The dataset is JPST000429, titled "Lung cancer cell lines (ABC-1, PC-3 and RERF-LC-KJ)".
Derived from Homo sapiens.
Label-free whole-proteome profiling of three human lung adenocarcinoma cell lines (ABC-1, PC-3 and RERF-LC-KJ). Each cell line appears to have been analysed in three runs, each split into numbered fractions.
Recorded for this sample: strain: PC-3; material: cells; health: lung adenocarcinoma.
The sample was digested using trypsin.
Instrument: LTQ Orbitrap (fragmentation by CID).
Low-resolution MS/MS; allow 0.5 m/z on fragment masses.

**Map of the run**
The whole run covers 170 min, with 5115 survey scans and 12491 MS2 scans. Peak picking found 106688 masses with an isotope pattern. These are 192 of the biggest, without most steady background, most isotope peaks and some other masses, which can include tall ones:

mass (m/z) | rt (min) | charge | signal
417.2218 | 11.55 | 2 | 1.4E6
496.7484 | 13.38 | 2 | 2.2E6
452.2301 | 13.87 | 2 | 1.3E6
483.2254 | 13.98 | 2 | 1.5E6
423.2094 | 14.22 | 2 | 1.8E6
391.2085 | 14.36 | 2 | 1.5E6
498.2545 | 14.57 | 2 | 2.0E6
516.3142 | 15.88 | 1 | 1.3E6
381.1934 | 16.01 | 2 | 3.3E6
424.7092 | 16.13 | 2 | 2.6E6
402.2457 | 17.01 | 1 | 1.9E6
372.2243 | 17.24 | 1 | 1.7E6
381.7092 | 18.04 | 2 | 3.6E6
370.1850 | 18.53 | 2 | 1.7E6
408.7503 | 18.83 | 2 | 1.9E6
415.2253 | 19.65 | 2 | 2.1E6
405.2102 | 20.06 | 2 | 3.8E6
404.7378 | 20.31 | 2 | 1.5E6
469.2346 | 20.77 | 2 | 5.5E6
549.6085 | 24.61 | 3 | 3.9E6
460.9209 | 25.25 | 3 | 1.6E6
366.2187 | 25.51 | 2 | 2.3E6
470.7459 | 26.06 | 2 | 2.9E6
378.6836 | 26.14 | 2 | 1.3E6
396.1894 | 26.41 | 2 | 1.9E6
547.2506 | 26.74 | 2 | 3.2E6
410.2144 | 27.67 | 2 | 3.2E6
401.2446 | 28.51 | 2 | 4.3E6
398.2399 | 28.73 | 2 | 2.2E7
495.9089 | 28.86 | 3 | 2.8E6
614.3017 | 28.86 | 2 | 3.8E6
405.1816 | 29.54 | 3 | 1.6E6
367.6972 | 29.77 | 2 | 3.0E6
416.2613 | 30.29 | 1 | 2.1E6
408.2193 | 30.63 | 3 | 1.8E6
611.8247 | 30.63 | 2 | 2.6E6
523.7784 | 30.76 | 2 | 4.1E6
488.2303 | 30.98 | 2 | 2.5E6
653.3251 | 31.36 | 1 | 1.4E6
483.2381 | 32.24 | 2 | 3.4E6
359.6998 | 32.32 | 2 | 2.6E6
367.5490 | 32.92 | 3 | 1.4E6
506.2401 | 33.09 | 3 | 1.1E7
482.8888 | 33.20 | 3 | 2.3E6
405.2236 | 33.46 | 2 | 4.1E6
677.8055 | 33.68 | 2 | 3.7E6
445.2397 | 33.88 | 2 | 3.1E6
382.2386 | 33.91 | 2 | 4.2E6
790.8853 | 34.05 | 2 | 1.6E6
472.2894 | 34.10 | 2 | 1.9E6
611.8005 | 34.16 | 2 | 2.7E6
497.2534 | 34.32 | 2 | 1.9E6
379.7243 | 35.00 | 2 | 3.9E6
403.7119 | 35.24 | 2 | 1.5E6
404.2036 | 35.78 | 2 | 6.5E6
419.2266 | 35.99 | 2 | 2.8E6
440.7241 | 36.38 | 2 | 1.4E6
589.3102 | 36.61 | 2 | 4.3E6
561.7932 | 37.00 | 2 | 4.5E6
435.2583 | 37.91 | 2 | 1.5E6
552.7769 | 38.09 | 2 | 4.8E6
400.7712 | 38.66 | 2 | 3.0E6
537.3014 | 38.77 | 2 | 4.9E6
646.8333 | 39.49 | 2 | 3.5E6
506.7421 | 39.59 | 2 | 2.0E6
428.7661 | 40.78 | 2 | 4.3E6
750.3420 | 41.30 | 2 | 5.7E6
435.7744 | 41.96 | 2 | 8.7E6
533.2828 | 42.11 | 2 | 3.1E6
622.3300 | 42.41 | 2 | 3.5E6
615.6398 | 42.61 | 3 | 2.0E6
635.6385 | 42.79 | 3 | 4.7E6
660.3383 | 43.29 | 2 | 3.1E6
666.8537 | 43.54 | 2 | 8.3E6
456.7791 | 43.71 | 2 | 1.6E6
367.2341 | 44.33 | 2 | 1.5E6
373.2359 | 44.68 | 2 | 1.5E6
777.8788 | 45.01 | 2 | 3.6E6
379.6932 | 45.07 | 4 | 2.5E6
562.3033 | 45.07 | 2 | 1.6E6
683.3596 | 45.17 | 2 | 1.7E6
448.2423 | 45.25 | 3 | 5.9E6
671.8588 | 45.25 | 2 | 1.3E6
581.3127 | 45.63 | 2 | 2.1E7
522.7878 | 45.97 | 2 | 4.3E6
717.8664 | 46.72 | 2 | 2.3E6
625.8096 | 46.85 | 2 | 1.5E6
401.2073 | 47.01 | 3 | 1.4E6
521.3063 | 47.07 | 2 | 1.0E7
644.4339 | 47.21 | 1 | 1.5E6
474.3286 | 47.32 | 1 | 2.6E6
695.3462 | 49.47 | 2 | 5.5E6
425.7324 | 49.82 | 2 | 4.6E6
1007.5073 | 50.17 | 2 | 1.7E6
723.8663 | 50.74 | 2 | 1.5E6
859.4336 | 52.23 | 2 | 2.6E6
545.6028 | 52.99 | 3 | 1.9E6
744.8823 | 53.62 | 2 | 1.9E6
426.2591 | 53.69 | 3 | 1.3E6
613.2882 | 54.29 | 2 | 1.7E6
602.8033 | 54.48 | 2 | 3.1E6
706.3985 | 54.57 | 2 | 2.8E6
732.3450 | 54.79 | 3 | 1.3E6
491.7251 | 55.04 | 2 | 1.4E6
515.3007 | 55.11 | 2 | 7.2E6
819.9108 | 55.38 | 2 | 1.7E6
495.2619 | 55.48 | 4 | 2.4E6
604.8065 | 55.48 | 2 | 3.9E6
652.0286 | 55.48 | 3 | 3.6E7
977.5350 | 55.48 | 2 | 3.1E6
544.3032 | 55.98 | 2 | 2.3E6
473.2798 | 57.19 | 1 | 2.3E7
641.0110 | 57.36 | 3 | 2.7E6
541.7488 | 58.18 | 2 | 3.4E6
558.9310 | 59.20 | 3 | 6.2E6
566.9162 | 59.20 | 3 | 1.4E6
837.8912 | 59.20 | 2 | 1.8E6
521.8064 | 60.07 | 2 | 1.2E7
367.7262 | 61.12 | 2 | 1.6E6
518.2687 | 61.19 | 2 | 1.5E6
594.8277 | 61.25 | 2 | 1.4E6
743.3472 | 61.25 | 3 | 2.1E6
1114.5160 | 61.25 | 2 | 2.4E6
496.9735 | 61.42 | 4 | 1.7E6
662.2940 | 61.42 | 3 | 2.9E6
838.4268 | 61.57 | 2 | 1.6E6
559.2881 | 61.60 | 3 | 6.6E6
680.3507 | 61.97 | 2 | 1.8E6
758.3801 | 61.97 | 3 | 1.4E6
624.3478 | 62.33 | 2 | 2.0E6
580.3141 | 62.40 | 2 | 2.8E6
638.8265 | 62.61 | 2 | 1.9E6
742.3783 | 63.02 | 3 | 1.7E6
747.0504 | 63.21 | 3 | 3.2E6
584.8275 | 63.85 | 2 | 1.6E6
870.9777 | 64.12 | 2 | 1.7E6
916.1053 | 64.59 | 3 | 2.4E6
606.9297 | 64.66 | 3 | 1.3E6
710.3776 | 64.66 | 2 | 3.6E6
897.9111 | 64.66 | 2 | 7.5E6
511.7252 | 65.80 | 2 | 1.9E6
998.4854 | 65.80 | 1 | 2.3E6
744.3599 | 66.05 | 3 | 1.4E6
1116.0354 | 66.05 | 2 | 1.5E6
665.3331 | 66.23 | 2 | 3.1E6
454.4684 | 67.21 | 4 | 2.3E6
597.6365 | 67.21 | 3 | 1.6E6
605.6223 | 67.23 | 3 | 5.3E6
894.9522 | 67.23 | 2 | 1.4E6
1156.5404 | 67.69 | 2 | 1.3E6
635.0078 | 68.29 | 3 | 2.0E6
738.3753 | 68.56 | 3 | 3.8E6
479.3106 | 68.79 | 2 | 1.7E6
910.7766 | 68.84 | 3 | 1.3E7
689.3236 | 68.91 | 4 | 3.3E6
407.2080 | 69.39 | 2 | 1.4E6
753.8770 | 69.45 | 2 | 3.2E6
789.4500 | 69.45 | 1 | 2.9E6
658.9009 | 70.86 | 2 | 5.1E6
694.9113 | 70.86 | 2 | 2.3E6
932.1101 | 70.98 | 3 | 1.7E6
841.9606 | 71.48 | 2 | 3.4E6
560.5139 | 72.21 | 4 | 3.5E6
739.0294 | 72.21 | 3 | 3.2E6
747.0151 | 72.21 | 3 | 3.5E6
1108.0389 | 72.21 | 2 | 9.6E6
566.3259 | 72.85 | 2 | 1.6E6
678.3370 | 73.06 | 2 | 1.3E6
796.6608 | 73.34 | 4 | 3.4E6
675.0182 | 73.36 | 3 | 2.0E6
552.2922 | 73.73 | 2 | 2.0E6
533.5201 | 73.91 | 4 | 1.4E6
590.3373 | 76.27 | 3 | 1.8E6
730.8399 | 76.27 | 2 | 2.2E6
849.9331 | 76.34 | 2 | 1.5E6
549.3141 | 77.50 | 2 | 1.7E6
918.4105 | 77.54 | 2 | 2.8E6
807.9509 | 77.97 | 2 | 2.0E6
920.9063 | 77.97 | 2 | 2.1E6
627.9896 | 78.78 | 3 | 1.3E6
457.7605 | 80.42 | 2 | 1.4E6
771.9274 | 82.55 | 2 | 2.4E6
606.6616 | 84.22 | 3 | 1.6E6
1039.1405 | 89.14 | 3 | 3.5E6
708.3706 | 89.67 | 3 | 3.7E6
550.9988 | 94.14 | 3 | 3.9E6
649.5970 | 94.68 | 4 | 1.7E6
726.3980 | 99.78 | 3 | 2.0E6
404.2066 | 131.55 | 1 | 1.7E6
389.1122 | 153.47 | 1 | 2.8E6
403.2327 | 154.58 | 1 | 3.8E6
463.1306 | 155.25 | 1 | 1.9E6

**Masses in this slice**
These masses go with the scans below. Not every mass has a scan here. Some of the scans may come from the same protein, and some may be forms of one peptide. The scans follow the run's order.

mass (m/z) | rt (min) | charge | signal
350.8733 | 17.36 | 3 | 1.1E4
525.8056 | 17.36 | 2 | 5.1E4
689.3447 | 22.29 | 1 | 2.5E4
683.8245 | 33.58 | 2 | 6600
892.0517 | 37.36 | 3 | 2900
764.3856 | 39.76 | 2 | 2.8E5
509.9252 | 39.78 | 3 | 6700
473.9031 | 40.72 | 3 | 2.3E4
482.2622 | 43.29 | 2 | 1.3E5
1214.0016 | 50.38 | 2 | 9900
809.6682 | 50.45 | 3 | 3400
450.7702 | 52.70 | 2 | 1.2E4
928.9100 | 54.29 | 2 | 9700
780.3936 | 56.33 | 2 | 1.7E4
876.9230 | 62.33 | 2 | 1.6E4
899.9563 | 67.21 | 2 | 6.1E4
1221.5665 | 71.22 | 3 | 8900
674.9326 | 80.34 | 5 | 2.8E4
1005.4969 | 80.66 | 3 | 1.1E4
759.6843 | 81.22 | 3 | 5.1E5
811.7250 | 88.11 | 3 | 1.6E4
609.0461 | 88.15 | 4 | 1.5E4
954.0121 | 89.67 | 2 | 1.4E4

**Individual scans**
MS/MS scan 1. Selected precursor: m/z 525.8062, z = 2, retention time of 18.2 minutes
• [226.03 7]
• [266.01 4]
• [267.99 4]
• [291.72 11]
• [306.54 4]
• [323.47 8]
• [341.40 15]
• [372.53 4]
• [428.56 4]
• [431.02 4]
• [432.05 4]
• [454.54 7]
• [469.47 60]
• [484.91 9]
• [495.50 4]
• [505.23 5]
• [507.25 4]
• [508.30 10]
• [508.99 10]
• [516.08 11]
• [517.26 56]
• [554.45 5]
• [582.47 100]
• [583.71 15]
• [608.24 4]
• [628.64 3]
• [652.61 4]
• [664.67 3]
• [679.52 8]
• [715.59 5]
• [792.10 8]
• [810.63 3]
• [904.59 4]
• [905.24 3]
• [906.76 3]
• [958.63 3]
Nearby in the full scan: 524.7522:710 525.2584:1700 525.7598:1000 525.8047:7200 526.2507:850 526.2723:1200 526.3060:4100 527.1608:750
Likeliest peptide: RQSPLPPQK, fairly confident
Protein: Protein SET (SET, Q01105)
Peak assignments: y5^2 or b5^2 291.72, y4 469.47, prec-H2O^2 517.26, a5 554.45, y5 582.47, b8 904.59

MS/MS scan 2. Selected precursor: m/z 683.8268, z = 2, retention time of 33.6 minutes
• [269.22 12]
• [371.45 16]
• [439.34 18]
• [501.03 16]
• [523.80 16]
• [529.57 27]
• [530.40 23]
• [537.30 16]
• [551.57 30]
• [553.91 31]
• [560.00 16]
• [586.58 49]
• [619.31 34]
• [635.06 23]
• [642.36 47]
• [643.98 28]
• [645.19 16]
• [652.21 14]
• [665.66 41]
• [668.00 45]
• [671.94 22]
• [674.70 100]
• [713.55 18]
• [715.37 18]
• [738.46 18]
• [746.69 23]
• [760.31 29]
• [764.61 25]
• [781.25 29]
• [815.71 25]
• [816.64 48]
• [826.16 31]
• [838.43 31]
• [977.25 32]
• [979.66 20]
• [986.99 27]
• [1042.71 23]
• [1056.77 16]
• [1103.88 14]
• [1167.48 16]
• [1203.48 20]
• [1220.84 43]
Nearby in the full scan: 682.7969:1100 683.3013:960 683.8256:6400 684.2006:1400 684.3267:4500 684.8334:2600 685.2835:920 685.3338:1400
Likeliest peptide: GSNEYTEGPSVVK, confident
Protein: Protein sprouty homolog 1 (SPRY1, O43609)
Peak assignments: b4-NH3 371.45, y5 529.57, b5 551.57, y6 586.58, b6 652.21, prec-H2O^2 674.70, y7 715.37, b7-NH3 764.61, b7 781.25, y8 816.64, b8 838.43, y9 979.66, b12 1220.84

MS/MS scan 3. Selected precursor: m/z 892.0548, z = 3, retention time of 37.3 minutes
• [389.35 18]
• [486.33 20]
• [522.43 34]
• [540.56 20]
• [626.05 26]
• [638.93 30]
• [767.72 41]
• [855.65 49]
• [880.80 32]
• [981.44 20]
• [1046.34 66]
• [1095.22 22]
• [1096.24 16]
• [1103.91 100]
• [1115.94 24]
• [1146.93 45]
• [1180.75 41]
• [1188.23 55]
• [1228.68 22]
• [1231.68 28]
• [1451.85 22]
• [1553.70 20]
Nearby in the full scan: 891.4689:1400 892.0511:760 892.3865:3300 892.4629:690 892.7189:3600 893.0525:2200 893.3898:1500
Likeliest peptide: AAASGQPRPEMQC[+71.0371]PAEHEEDMYR, fairly confident
Protein: Ubiquitin thioesterase otulin (OTULIN, Q96BN8)
Peak assignments: b6 486.33, b11-NH3^2 540.56, y10^2 638.93, y13^2 855.65, b18^2 981.44, y16^2 or b19^2 1046.34, y17^2 1095.22, b20^2 1103.91

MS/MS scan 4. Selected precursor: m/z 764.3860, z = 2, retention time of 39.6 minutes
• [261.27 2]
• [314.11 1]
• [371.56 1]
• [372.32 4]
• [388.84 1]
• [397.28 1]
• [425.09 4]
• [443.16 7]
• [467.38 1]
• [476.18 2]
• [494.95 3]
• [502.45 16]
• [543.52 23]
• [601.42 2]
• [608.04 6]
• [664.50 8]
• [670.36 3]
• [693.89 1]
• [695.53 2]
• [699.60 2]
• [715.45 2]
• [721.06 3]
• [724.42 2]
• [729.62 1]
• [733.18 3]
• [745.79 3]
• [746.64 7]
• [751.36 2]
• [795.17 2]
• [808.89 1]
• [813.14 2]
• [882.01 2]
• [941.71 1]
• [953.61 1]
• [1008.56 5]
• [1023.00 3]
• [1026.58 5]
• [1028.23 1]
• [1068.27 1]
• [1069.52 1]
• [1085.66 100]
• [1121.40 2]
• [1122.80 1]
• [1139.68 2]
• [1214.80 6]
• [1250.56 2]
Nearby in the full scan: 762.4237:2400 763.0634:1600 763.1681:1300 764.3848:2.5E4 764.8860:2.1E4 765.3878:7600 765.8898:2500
Likeliest peptide: EALEPSGENVIQNK, confident
Protein: Erlin-1 (ERLIN1, O75477)
Peak assignments: y2 261.27, y3-NH3 372.32, b4 443.16, y9^2 494.95, y4 502.45, y10^2 543.52, y5 601.42, y11^2 608.04, y12^2 664.50, y6 715.45, b10-H2O 1008.56, b10 1026.58, y10 1085.66, b11 1139.68, y11 1214.80

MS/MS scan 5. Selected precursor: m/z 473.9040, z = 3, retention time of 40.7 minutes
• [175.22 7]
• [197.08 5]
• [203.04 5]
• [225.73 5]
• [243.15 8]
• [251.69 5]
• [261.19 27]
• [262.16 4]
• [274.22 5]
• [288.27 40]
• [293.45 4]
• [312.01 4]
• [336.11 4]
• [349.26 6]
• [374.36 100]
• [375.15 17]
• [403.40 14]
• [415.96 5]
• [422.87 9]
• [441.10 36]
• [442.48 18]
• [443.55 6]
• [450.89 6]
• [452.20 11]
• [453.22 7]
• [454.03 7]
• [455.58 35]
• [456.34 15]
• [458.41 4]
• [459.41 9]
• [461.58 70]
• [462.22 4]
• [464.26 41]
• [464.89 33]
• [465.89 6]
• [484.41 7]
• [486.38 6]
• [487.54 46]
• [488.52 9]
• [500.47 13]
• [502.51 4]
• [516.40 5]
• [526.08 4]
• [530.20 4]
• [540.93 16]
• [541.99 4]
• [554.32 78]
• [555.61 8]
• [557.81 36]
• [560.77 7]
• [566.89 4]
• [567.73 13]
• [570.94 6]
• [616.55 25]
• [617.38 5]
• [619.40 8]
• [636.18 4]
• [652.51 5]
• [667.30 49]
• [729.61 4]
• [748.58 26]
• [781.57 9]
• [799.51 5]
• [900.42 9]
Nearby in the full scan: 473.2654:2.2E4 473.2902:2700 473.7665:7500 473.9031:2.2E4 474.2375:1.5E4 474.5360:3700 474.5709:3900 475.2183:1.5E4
Likeliest peptide: C[+71.0371]HQC[+71.0371]GKVFSLR, fairly confident
Protein: Zinc finger protein 320 (ZNF320, A2RRD8)
Peak assignments: y1 175.22, y2 288.27, b2 312.01, b5^2 336.11, b9-H2O^2 557.81, b9^2 566.89, b6 799.51

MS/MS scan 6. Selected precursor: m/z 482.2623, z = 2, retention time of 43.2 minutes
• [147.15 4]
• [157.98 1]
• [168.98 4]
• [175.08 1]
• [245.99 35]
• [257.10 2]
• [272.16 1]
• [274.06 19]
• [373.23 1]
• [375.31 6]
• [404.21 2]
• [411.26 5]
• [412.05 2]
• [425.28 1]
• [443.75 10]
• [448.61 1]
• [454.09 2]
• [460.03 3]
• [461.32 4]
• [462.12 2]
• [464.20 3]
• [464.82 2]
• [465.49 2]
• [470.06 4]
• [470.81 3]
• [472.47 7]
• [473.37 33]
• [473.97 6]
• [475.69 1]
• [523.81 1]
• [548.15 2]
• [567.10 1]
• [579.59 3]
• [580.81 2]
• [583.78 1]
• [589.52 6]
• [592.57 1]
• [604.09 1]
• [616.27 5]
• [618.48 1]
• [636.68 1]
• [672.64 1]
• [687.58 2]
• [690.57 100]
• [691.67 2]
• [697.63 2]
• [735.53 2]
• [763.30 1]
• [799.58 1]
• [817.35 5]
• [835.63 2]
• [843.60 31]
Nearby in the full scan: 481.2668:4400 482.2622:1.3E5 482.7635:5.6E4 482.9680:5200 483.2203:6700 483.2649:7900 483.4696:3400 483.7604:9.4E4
Likeliest peptide: C[+71.0371]VTSELLK, fairly confident
Protein: Eukaryotic translation initiation factor 3 subunit G (EIF3G, O75821)
Peak assignments: a2 245.99, b2 274.06, b3 375.31, prec-H2O^2 473.37, y5 589.52, y6 690.57, y6+i 691.67, b7 817.35

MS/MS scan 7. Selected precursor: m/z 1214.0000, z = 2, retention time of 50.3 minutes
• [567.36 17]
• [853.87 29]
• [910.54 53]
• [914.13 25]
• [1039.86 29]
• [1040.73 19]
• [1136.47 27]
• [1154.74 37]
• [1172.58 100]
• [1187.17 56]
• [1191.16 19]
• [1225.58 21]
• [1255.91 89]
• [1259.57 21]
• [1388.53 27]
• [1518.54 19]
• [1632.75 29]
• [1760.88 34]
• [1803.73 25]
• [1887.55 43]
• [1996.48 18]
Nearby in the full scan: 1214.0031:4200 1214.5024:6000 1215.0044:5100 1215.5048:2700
Likeliest peptide: EDTGTYTC[+71.0371]MVSEEGGNSYGEVK, fairly confident
Protein: Junctional adhesion molecule A (F11R, Q9Y624)
Peak assignments: y8 853.87, y9 910.54, y10 1039.86, y10+i 1040.73, b10-H2O 1154.74, b10 1172.58, y12 1255.91, b11 1259.57, b12 1388.53, y16 1760.88

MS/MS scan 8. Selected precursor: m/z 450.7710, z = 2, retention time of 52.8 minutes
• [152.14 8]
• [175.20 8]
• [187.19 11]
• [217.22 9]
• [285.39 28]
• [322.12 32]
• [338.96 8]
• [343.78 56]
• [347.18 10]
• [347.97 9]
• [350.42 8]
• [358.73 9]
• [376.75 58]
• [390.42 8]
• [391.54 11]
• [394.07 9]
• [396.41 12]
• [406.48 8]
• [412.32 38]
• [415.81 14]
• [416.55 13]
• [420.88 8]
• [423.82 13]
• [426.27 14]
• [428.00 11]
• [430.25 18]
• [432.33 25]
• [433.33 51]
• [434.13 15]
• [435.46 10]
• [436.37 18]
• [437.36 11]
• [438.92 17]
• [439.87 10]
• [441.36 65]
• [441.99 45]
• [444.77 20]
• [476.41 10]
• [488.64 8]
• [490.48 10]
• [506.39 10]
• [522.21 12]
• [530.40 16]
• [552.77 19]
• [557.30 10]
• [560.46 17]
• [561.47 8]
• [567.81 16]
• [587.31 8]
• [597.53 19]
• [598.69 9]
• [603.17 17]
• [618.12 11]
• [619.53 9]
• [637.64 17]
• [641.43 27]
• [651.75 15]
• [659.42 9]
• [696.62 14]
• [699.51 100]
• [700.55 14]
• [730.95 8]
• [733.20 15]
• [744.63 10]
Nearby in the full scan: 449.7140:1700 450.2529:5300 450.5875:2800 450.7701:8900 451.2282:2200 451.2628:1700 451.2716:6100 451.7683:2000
Likeliest peptide: no confident match

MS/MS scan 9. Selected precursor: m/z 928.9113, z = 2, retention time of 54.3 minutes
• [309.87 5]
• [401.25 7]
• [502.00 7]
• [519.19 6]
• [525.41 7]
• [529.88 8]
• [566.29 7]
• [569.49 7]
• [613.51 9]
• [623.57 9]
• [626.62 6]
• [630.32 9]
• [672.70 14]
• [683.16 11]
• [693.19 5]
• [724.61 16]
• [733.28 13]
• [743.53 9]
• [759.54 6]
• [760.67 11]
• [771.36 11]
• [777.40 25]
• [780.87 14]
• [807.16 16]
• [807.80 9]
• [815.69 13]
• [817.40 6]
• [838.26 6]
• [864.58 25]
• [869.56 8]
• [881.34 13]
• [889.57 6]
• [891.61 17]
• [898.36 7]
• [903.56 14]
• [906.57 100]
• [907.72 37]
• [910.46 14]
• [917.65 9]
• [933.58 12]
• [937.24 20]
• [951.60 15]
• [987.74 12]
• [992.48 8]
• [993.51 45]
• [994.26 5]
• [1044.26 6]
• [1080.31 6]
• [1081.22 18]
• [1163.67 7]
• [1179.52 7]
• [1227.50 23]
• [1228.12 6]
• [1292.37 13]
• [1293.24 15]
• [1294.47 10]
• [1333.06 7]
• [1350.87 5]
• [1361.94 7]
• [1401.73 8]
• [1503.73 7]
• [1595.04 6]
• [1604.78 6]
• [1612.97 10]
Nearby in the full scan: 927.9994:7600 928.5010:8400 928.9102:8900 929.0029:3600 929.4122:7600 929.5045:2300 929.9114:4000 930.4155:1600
Likeliest peptide: LLQTC[+71.0371]FSSPADDSMDR, fairly confident
Protein: Hsp70-binding protein 1 (HSPBP1, Q9NZL4)
Peak assignments: b5-NH3 613.51, y5 623.57, b5 630.32, b6-H2O 759.54, b6-NH3 760.67, b6 777.40, y14-H2O^2 807.16, b7 864.58, y8-NH3 889.57, y8 906.57, y8+i 907.72, b8-H2O 933.58, b8 951.60, y9 993.51, y11 1227.50, y12 1401.73

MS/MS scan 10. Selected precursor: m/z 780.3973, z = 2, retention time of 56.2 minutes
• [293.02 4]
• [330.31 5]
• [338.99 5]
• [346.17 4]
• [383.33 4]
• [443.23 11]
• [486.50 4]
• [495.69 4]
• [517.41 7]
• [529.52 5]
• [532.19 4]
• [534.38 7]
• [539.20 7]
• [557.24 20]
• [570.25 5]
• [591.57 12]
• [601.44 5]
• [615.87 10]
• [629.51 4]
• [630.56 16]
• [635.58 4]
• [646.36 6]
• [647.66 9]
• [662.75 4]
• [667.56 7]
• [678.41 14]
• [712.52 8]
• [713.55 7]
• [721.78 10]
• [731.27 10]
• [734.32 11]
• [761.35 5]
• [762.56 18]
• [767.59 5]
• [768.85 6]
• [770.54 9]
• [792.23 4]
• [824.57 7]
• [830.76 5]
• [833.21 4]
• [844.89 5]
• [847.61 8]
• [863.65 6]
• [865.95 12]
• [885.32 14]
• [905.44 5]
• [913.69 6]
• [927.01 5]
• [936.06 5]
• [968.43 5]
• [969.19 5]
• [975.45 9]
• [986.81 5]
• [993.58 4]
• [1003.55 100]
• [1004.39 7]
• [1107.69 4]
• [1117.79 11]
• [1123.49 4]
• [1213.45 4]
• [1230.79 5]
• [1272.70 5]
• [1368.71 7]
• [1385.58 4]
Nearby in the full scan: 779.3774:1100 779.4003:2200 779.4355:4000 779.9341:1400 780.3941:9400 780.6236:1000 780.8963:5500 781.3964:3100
Likeliest peptide: SLELNPNNSTAMLR, confident
Protein: Protein SGT1 homolog (SUGT1, Q9Y2Z0)
Peak assignments: b3 330.31, b4 443.23, b5-H2O 539.20, b5 557.24, y5 591.57, y11^2 615.87, y6 678.41, y9 1003.55, y9+i 1004.39, y10 1117.79, b11-H2O 1123.49, y11 1230.79, b12 1272.70, b13-NH3 1368.71, b13 1385.58

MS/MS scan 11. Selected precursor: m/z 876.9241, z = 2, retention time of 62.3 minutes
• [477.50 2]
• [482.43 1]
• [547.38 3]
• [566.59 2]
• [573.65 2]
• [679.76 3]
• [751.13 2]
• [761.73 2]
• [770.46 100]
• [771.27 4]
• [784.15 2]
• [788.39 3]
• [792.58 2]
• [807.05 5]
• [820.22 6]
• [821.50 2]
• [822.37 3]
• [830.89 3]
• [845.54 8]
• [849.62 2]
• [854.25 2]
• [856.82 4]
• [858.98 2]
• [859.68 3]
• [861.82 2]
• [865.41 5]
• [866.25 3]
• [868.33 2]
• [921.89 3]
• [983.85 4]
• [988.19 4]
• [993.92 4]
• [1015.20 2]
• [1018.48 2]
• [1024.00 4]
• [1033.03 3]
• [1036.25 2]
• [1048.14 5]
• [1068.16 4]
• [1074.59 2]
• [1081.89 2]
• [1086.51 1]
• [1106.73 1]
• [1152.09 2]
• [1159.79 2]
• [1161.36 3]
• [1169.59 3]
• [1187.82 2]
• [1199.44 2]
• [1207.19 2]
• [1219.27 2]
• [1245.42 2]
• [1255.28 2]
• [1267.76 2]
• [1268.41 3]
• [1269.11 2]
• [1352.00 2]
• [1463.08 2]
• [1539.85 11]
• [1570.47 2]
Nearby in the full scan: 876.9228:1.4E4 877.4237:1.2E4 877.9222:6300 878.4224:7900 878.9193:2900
Likeliest peptide: NVPC[+71.0371]GTSGGVMIYIDR, fairly confident
Protein: Erlin-1 (ERLIN1, O75477)
Peak assignments: y4 566.59, y5 679.76, y14^2 or b8-NH3 770.46, y6-H2O 792.58, y15^2 820.22, b11 1074.59, a12 1159.79, b12 1187.82, y14 1539.85

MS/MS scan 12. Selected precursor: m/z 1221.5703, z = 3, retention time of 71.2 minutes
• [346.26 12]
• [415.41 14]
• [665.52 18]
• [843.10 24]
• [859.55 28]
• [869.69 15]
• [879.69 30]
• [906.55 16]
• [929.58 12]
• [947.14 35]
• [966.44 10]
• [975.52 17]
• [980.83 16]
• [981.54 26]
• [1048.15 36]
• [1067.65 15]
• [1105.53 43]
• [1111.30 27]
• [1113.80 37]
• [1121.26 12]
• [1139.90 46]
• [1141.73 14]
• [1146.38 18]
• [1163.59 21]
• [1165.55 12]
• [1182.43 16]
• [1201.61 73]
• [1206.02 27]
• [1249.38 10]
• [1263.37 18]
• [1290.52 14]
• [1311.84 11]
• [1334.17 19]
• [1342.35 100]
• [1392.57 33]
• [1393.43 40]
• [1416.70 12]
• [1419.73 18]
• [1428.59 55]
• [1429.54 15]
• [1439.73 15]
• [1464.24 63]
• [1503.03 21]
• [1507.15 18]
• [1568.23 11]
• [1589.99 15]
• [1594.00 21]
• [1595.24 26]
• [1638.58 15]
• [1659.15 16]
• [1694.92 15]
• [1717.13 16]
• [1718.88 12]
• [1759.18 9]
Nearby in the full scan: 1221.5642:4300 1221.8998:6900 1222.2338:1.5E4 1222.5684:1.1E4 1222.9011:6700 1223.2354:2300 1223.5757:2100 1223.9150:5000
Likeliest peptide: not identified

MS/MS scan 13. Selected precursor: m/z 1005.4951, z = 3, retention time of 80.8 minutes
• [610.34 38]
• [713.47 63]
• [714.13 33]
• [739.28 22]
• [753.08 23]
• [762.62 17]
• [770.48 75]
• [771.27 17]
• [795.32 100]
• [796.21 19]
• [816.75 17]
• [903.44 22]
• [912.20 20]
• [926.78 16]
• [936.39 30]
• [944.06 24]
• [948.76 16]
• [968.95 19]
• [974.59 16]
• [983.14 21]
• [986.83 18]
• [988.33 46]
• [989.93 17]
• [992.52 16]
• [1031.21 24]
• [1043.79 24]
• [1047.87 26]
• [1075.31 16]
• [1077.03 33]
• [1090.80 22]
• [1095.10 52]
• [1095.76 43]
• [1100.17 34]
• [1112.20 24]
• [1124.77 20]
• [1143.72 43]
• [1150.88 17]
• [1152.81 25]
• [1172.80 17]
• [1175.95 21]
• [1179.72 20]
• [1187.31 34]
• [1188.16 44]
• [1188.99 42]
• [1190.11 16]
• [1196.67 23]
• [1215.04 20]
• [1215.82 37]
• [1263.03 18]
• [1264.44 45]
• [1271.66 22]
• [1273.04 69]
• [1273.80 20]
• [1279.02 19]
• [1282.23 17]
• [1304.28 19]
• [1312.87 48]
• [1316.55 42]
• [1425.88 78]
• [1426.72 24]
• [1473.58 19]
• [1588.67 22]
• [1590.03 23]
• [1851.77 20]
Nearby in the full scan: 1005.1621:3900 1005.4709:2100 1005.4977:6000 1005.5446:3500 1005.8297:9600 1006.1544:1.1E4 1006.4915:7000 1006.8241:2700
Likeliest peptide: KM[Oxidation]DLTVN[Deamidated]GEQLDLDPGQTLIYYVDEK, tentative
Protein: Epithelial cell adhesion molecule (EPCAM, P16422), if the peptide is right
Peak assignments: y12^2 713.47, b14^2 795.32, b17^2 936.39, b18^2 986.83, b19^2 1043.79, b20^2 1100.17, y9 1143.72, b21-H2O^2 1172.80, y21-H2O^2 1196.67, b22^2 1263.03, y10 1271.66, y23^2 or b23^2 1312.87, y12 1425.88, y12+i 1426.72

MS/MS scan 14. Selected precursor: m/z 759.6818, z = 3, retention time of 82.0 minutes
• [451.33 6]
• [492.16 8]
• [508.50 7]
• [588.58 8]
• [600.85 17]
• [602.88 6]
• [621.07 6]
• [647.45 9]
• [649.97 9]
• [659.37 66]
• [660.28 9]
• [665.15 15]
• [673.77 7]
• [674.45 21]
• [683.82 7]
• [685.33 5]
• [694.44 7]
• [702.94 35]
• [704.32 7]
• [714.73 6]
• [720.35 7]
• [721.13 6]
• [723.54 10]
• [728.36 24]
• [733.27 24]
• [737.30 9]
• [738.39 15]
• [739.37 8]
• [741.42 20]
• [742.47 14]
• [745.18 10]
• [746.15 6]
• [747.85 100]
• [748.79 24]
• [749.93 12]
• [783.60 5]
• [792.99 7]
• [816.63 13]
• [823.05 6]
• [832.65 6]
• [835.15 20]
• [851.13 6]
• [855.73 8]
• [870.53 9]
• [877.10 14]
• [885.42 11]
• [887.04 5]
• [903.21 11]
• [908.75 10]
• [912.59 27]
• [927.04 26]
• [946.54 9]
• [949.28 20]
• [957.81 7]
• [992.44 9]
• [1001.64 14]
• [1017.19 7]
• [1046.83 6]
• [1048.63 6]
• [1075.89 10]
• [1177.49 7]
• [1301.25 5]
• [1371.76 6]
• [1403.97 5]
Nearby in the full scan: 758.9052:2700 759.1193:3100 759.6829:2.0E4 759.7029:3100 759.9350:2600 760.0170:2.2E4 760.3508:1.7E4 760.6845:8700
Likeliest peptide: no peptide assigned

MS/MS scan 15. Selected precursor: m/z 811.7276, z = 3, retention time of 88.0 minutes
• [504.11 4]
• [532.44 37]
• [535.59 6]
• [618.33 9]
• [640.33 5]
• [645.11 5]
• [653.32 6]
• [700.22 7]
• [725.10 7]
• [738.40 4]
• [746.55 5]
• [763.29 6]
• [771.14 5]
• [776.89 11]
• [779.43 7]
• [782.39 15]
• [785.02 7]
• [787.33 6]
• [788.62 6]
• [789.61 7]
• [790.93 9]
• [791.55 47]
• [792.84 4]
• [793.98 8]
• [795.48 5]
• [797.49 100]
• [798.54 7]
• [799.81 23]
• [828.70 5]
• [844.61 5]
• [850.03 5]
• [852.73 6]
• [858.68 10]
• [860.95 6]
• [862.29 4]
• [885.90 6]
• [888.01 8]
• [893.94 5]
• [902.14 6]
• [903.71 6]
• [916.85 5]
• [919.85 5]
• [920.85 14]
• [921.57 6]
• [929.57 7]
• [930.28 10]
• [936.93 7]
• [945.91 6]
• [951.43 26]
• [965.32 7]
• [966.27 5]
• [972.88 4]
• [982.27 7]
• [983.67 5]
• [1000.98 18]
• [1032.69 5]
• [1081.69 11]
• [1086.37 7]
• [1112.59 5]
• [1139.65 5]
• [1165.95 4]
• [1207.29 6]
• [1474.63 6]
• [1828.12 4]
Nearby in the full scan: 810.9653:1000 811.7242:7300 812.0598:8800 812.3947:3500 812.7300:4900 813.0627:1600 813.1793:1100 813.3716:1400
Likeliest peptide: LIEGC[+71.0371]FEGYNATVLAYGQTGAGK, fairly confident
Protein: Kinesin-like protein KIF21B (KIF21B, O75037)
Peak assignments: y11^2 532.44, y7 618.33, y8-H2O 763.29, y16-H2O^2 776.89, b14-H2O^2 782.39, b14^2 791.55, b17^2 936.93, b18^2 1000.98

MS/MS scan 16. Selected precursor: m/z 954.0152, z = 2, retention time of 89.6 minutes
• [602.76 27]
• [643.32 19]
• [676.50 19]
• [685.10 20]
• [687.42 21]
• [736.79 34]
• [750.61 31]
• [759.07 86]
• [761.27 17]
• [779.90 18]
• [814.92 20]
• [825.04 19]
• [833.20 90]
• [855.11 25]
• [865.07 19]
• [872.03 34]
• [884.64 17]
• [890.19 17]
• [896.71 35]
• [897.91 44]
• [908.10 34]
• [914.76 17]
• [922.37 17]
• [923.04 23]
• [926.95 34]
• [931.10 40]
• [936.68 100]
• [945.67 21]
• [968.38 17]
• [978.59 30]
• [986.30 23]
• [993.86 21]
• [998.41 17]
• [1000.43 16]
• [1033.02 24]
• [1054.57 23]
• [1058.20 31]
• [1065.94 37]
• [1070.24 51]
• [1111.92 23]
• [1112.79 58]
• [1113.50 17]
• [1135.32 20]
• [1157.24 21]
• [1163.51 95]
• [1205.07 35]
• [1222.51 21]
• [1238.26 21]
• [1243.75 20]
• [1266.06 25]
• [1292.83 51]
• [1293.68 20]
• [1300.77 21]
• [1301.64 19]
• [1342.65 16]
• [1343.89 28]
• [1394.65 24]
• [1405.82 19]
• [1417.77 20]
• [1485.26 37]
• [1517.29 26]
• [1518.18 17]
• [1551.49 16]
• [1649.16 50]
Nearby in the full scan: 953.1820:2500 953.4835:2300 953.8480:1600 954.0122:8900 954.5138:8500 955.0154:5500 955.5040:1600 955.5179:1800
Likeliest peptide: LEMQIEGLKEELAYLK, confident
Protein: Keratin, type I cytoskeletal 19 (KRT19, P08727) (or a close relative)
Peak assignments: y6 736.79, y14^2 833.20, b8-H2O 896.71, y15^2 897.91, b8 914.76, y8 993.86, y11 1292.83, y11+i 1293.68, b11 1300.77, b11+i 1301.64, y12 1405.82

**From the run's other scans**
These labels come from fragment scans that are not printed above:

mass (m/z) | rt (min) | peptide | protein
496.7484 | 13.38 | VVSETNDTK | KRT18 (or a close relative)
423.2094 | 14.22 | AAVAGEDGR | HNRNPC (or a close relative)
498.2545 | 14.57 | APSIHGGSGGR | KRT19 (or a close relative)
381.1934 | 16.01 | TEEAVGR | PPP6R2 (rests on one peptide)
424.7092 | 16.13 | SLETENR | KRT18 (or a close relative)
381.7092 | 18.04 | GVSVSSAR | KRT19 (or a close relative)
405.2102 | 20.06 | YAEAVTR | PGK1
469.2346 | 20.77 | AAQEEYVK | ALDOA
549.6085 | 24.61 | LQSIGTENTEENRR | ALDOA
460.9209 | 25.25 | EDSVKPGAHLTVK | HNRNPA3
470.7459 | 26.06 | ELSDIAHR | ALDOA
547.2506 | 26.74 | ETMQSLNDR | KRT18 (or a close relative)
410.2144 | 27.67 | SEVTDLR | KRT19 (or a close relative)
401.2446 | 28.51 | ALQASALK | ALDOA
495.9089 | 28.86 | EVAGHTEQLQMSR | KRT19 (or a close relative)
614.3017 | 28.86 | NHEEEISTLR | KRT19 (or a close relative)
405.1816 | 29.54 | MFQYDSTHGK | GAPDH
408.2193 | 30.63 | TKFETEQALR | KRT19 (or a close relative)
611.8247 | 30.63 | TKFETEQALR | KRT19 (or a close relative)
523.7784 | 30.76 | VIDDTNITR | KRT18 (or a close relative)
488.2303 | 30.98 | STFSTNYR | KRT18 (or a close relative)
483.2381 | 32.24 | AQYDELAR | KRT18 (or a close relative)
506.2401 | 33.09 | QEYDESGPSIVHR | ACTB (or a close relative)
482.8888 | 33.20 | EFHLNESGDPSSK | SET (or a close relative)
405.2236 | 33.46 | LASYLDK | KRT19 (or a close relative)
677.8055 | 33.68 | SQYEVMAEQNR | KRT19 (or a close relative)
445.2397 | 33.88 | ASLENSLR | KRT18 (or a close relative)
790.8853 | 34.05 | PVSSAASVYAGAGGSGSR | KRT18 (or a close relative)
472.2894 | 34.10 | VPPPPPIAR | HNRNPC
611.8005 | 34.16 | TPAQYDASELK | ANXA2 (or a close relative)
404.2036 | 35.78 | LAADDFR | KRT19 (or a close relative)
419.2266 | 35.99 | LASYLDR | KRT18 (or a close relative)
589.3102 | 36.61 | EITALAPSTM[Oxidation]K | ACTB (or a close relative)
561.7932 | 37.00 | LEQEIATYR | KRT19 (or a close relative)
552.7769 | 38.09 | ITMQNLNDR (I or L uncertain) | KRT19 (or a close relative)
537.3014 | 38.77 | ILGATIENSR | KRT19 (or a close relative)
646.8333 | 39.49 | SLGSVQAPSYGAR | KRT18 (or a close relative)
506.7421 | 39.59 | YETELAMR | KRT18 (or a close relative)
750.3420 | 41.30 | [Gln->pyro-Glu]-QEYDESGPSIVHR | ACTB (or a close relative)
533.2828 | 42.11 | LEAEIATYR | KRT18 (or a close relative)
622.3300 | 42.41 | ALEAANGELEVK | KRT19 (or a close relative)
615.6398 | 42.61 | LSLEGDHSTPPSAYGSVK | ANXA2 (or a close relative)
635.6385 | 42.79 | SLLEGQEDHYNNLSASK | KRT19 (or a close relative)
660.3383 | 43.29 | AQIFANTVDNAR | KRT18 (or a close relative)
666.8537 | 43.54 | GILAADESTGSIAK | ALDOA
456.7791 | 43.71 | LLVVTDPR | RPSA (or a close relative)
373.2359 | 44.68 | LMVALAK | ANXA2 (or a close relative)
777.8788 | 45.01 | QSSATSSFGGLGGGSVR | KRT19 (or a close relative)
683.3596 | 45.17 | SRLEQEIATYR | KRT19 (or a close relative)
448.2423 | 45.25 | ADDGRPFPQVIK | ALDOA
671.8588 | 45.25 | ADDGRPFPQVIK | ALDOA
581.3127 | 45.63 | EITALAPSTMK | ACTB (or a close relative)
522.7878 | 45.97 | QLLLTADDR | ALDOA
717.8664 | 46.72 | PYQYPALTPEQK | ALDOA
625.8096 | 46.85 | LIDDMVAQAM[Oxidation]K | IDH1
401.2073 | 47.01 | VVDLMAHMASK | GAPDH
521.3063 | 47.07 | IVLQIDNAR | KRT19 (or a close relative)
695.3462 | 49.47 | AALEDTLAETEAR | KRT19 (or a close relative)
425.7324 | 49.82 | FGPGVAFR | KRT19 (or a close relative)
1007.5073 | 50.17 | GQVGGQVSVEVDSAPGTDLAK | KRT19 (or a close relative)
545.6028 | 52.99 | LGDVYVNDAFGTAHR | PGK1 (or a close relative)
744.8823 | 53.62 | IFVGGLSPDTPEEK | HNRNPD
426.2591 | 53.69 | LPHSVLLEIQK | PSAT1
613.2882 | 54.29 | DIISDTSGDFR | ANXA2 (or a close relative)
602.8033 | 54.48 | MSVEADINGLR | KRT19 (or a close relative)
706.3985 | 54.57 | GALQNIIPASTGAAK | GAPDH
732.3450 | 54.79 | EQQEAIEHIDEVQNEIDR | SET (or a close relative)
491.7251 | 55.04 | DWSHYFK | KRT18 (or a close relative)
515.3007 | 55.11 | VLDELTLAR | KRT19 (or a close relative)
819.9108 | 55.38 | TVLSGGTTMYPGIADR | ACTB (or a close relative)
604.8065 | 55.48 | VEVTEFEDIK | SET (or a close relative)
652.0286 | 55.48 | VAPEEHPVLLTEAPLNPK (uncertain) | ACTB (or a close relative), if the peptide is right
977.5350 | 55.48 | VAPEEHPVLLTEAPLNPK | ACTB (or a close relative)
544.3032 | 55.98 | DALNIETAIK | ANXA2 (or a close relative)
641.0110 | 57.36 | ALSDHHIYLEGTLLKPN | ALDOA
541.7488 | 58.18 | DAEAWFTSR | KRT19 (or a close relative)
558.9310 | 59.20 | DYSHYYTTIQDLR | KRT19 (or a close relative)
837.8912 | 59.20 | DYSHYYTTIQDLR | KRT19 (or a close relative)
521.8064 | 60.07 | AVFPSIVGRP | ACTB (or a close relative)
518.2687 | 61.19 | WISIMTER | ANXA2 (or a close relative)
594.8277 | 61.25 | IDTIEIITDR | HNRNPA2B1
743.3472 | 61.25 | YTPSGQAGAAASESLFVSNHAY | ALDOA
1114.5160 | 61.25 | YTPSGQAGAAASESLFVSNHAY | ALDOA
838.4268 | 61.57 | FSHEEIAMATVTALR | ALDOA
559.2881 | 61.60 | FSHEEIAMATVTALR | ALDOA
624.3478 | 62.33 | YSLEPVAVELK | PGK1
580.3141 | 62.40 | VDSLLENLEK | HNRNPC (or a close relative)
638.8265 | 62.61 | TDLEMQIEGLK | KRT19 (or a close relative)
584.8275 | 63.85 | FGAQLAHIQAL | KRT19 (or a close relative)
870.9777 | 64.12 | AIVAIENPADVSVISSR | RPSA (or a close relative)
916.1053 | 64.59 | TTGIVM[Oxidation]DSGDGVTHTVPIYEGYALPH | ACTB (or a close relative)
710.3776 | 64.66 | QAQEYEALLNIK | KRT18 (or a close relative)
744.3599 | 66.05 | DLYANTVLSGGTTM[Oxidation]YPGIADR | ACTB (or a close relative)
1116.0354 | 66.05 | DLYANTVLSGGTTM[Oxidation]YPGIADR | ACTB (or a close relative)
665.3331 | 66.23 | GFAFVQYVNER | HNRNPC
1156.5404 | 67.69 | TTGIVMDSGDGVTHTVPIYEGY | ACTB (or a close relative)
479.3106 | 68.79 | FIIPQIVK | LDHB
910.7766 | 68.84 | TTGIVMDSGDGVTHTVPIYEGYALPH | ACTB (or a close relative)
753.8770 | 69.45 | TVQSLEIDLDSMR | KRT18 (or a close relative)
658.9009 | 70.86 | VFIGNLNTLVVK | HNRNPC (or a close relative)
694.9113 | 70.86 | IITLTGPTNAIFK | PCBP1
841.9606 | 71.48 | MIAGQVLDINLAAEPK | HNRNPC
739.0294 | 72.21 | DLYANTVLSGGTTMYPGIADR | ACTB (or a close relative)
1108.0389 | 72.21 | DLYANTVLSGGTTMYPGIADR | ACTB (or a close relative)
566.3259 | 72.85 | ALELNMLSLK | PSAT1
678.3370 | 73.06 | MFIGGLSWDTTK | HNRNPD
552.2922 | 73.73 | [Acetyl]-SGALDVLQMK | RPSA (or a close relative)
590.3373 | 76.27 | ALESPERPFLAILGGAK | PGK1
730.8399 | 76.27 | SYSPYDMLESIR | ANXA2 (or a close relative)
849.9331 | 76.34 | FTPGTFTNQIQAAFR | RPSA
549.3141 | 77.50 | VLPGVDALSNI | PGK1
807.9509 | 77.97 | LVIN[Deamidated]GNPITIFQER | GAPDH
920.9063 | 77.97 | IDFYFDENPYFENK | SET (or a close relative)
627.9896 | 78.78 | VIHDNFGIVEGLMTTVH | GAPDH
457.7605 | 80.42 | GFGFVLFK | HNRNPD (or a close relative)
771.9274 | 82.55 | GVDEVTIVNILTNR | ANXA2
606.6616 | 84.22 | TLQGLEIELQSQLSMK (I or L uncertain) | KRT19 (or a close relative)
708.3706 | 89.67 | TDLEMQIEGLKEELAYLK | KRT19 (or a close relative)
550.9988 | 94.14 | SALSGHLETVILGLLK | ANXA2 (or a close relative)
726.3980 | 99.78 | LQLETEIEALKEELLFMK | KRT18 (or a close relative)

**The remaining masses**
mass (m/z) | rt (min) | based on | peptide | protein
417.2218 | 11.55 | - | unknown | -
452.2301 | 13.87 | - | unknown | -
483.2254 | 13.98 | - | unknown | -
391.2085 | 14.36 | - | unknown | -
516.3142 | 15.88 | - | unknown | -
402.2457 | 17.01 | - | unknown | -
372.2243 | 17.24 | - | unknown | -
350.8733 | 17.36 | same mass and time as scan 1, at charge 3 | RQSPLPPQK | SET
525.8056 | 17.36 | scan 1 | RQSPLPPQK | SET
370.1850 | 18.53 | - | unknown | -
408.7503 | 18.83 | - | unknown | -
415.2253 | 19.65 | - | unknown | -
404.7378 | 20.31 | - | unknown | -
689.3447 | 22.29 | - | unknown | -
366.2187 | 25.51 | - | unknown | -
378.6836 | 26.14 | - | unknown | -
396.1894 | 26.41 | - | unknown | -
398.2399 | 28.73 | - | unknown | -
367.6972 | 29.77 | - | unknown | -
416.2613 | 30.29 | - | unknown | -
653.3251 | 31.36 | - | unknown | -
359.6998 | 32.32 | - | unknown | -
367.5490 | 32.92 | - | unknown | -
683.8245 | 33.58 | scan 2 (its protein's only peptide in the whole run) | GSNEYTEGPSVVK | SPRY1 (rests on one peptide)
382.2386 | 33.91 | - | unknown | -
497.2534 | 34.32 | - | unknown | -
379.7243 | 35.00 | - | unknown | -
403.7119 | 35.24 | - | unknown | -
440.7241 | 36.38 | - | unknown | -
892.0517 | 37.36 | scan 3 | AAASGQPRPEMQC[+71.0371]PAEHEEDMYR | OTULIN
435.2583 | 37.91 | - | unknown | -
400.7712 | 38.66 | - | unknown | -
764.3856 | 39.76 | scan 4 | EALEPSGENVIQNK | ERLIN1
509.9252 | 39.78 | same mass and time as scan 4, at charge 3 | EALEPSGENVIQNK | ERLIN1
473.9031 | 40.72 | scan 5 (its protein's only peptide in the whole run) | C[+71.0371]HQC[+71.0371]GKVFSLR | ZNF320 (rests on one peptide)
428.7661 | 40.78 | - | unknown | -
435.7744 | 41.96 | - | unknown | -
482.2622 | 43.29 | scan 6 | C[+71.0371]VTSELLK | EIF3G
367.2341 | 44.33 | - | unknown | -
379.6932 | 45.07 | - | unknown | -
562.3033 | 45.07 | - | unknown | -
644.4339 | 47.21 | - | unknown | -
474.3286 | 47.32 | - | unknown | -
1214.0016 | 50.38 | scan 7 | EDTGTYTC[+71.0371]MVSEEGGNSYGEVK | F11R
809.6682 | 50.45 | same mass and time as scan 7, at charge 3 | EDTGTYTC[+71.0371]MVSEEGGNSYGEVK | F11R
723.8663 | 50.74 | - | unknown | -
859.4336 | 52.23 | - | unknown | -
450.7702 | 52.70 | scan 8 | unknown | -
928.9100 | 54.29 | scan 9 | LLQTC[+71.0371]FSSPADDSMDR | HSPBP1
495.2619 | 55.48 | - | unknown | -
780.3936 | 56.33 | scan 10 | SLELNPNNSTAMLR | SUGT1
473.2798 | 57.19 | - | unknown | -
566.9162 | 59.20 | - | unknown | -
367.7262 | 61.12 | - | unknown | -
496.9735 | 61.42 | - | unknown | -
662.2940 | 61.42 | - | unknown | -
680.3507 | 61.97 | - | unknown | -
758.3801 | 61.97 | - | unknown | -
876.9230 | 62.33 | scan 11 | NVPC[+71.0371]GTSGGVMIYIDR | ERLIN1
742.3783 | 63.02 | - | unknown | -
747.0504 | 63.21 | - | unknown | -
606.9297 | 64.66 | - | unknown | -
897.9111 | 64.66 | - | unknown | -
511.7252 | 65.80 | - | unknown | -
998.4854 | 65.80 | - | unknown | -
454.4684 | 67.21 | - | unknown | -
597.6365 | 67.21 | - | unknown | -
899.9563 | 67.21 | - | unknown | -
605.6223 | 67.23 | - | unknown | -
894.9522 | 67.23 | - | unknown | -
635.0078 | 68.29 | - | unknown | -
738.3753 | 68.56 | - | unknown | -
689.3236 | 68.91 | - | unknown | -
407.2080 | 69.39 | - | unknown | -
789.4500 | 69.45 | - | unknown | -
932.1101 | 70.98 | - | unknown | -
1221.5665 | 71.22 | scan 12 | unknown | -
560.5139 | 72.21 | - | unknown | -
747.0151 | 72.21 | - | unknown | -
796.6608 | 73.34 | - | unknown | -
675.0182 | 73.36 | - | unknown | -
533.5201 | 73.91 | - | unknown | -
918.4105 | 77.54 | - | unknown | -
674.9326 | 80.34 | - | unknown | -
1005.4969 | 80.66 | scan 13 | KM[Oxidation]DLTVN[Deamidated]GEQLDLDPGQTLIYYVDEK (uncertain) | EPCAM, if the peptide is right
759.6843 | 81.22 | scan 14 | unknown | -
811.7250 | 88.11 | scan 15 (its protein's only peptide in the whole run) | LIEGC[+71.0371]FEGYNATVLAYGQTGAGK | KIF21B (rests on one peptide)
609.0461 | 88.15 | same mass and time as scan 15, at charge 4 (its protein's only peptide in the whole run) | LIEGC[+71.0371]FEGYNATVLAYGQTGAGK | KIF21B (rests on one peptide)
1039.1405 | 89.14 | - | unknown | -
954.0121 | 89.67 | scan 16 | LEMQIEGLKEELAYLK | KRT19 (or a close relative)
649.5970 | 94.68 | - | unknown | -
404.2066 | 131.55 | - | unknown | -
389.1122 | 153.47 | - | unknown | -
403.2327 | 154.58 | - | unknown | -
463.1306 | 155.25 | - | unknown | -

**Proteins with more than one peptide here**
- Scans 4 and 11: 2 peptides of Erlin-1 (ERLIN1, O75477). These scans cover residues 75-90 and 331-344 of its 348 residues.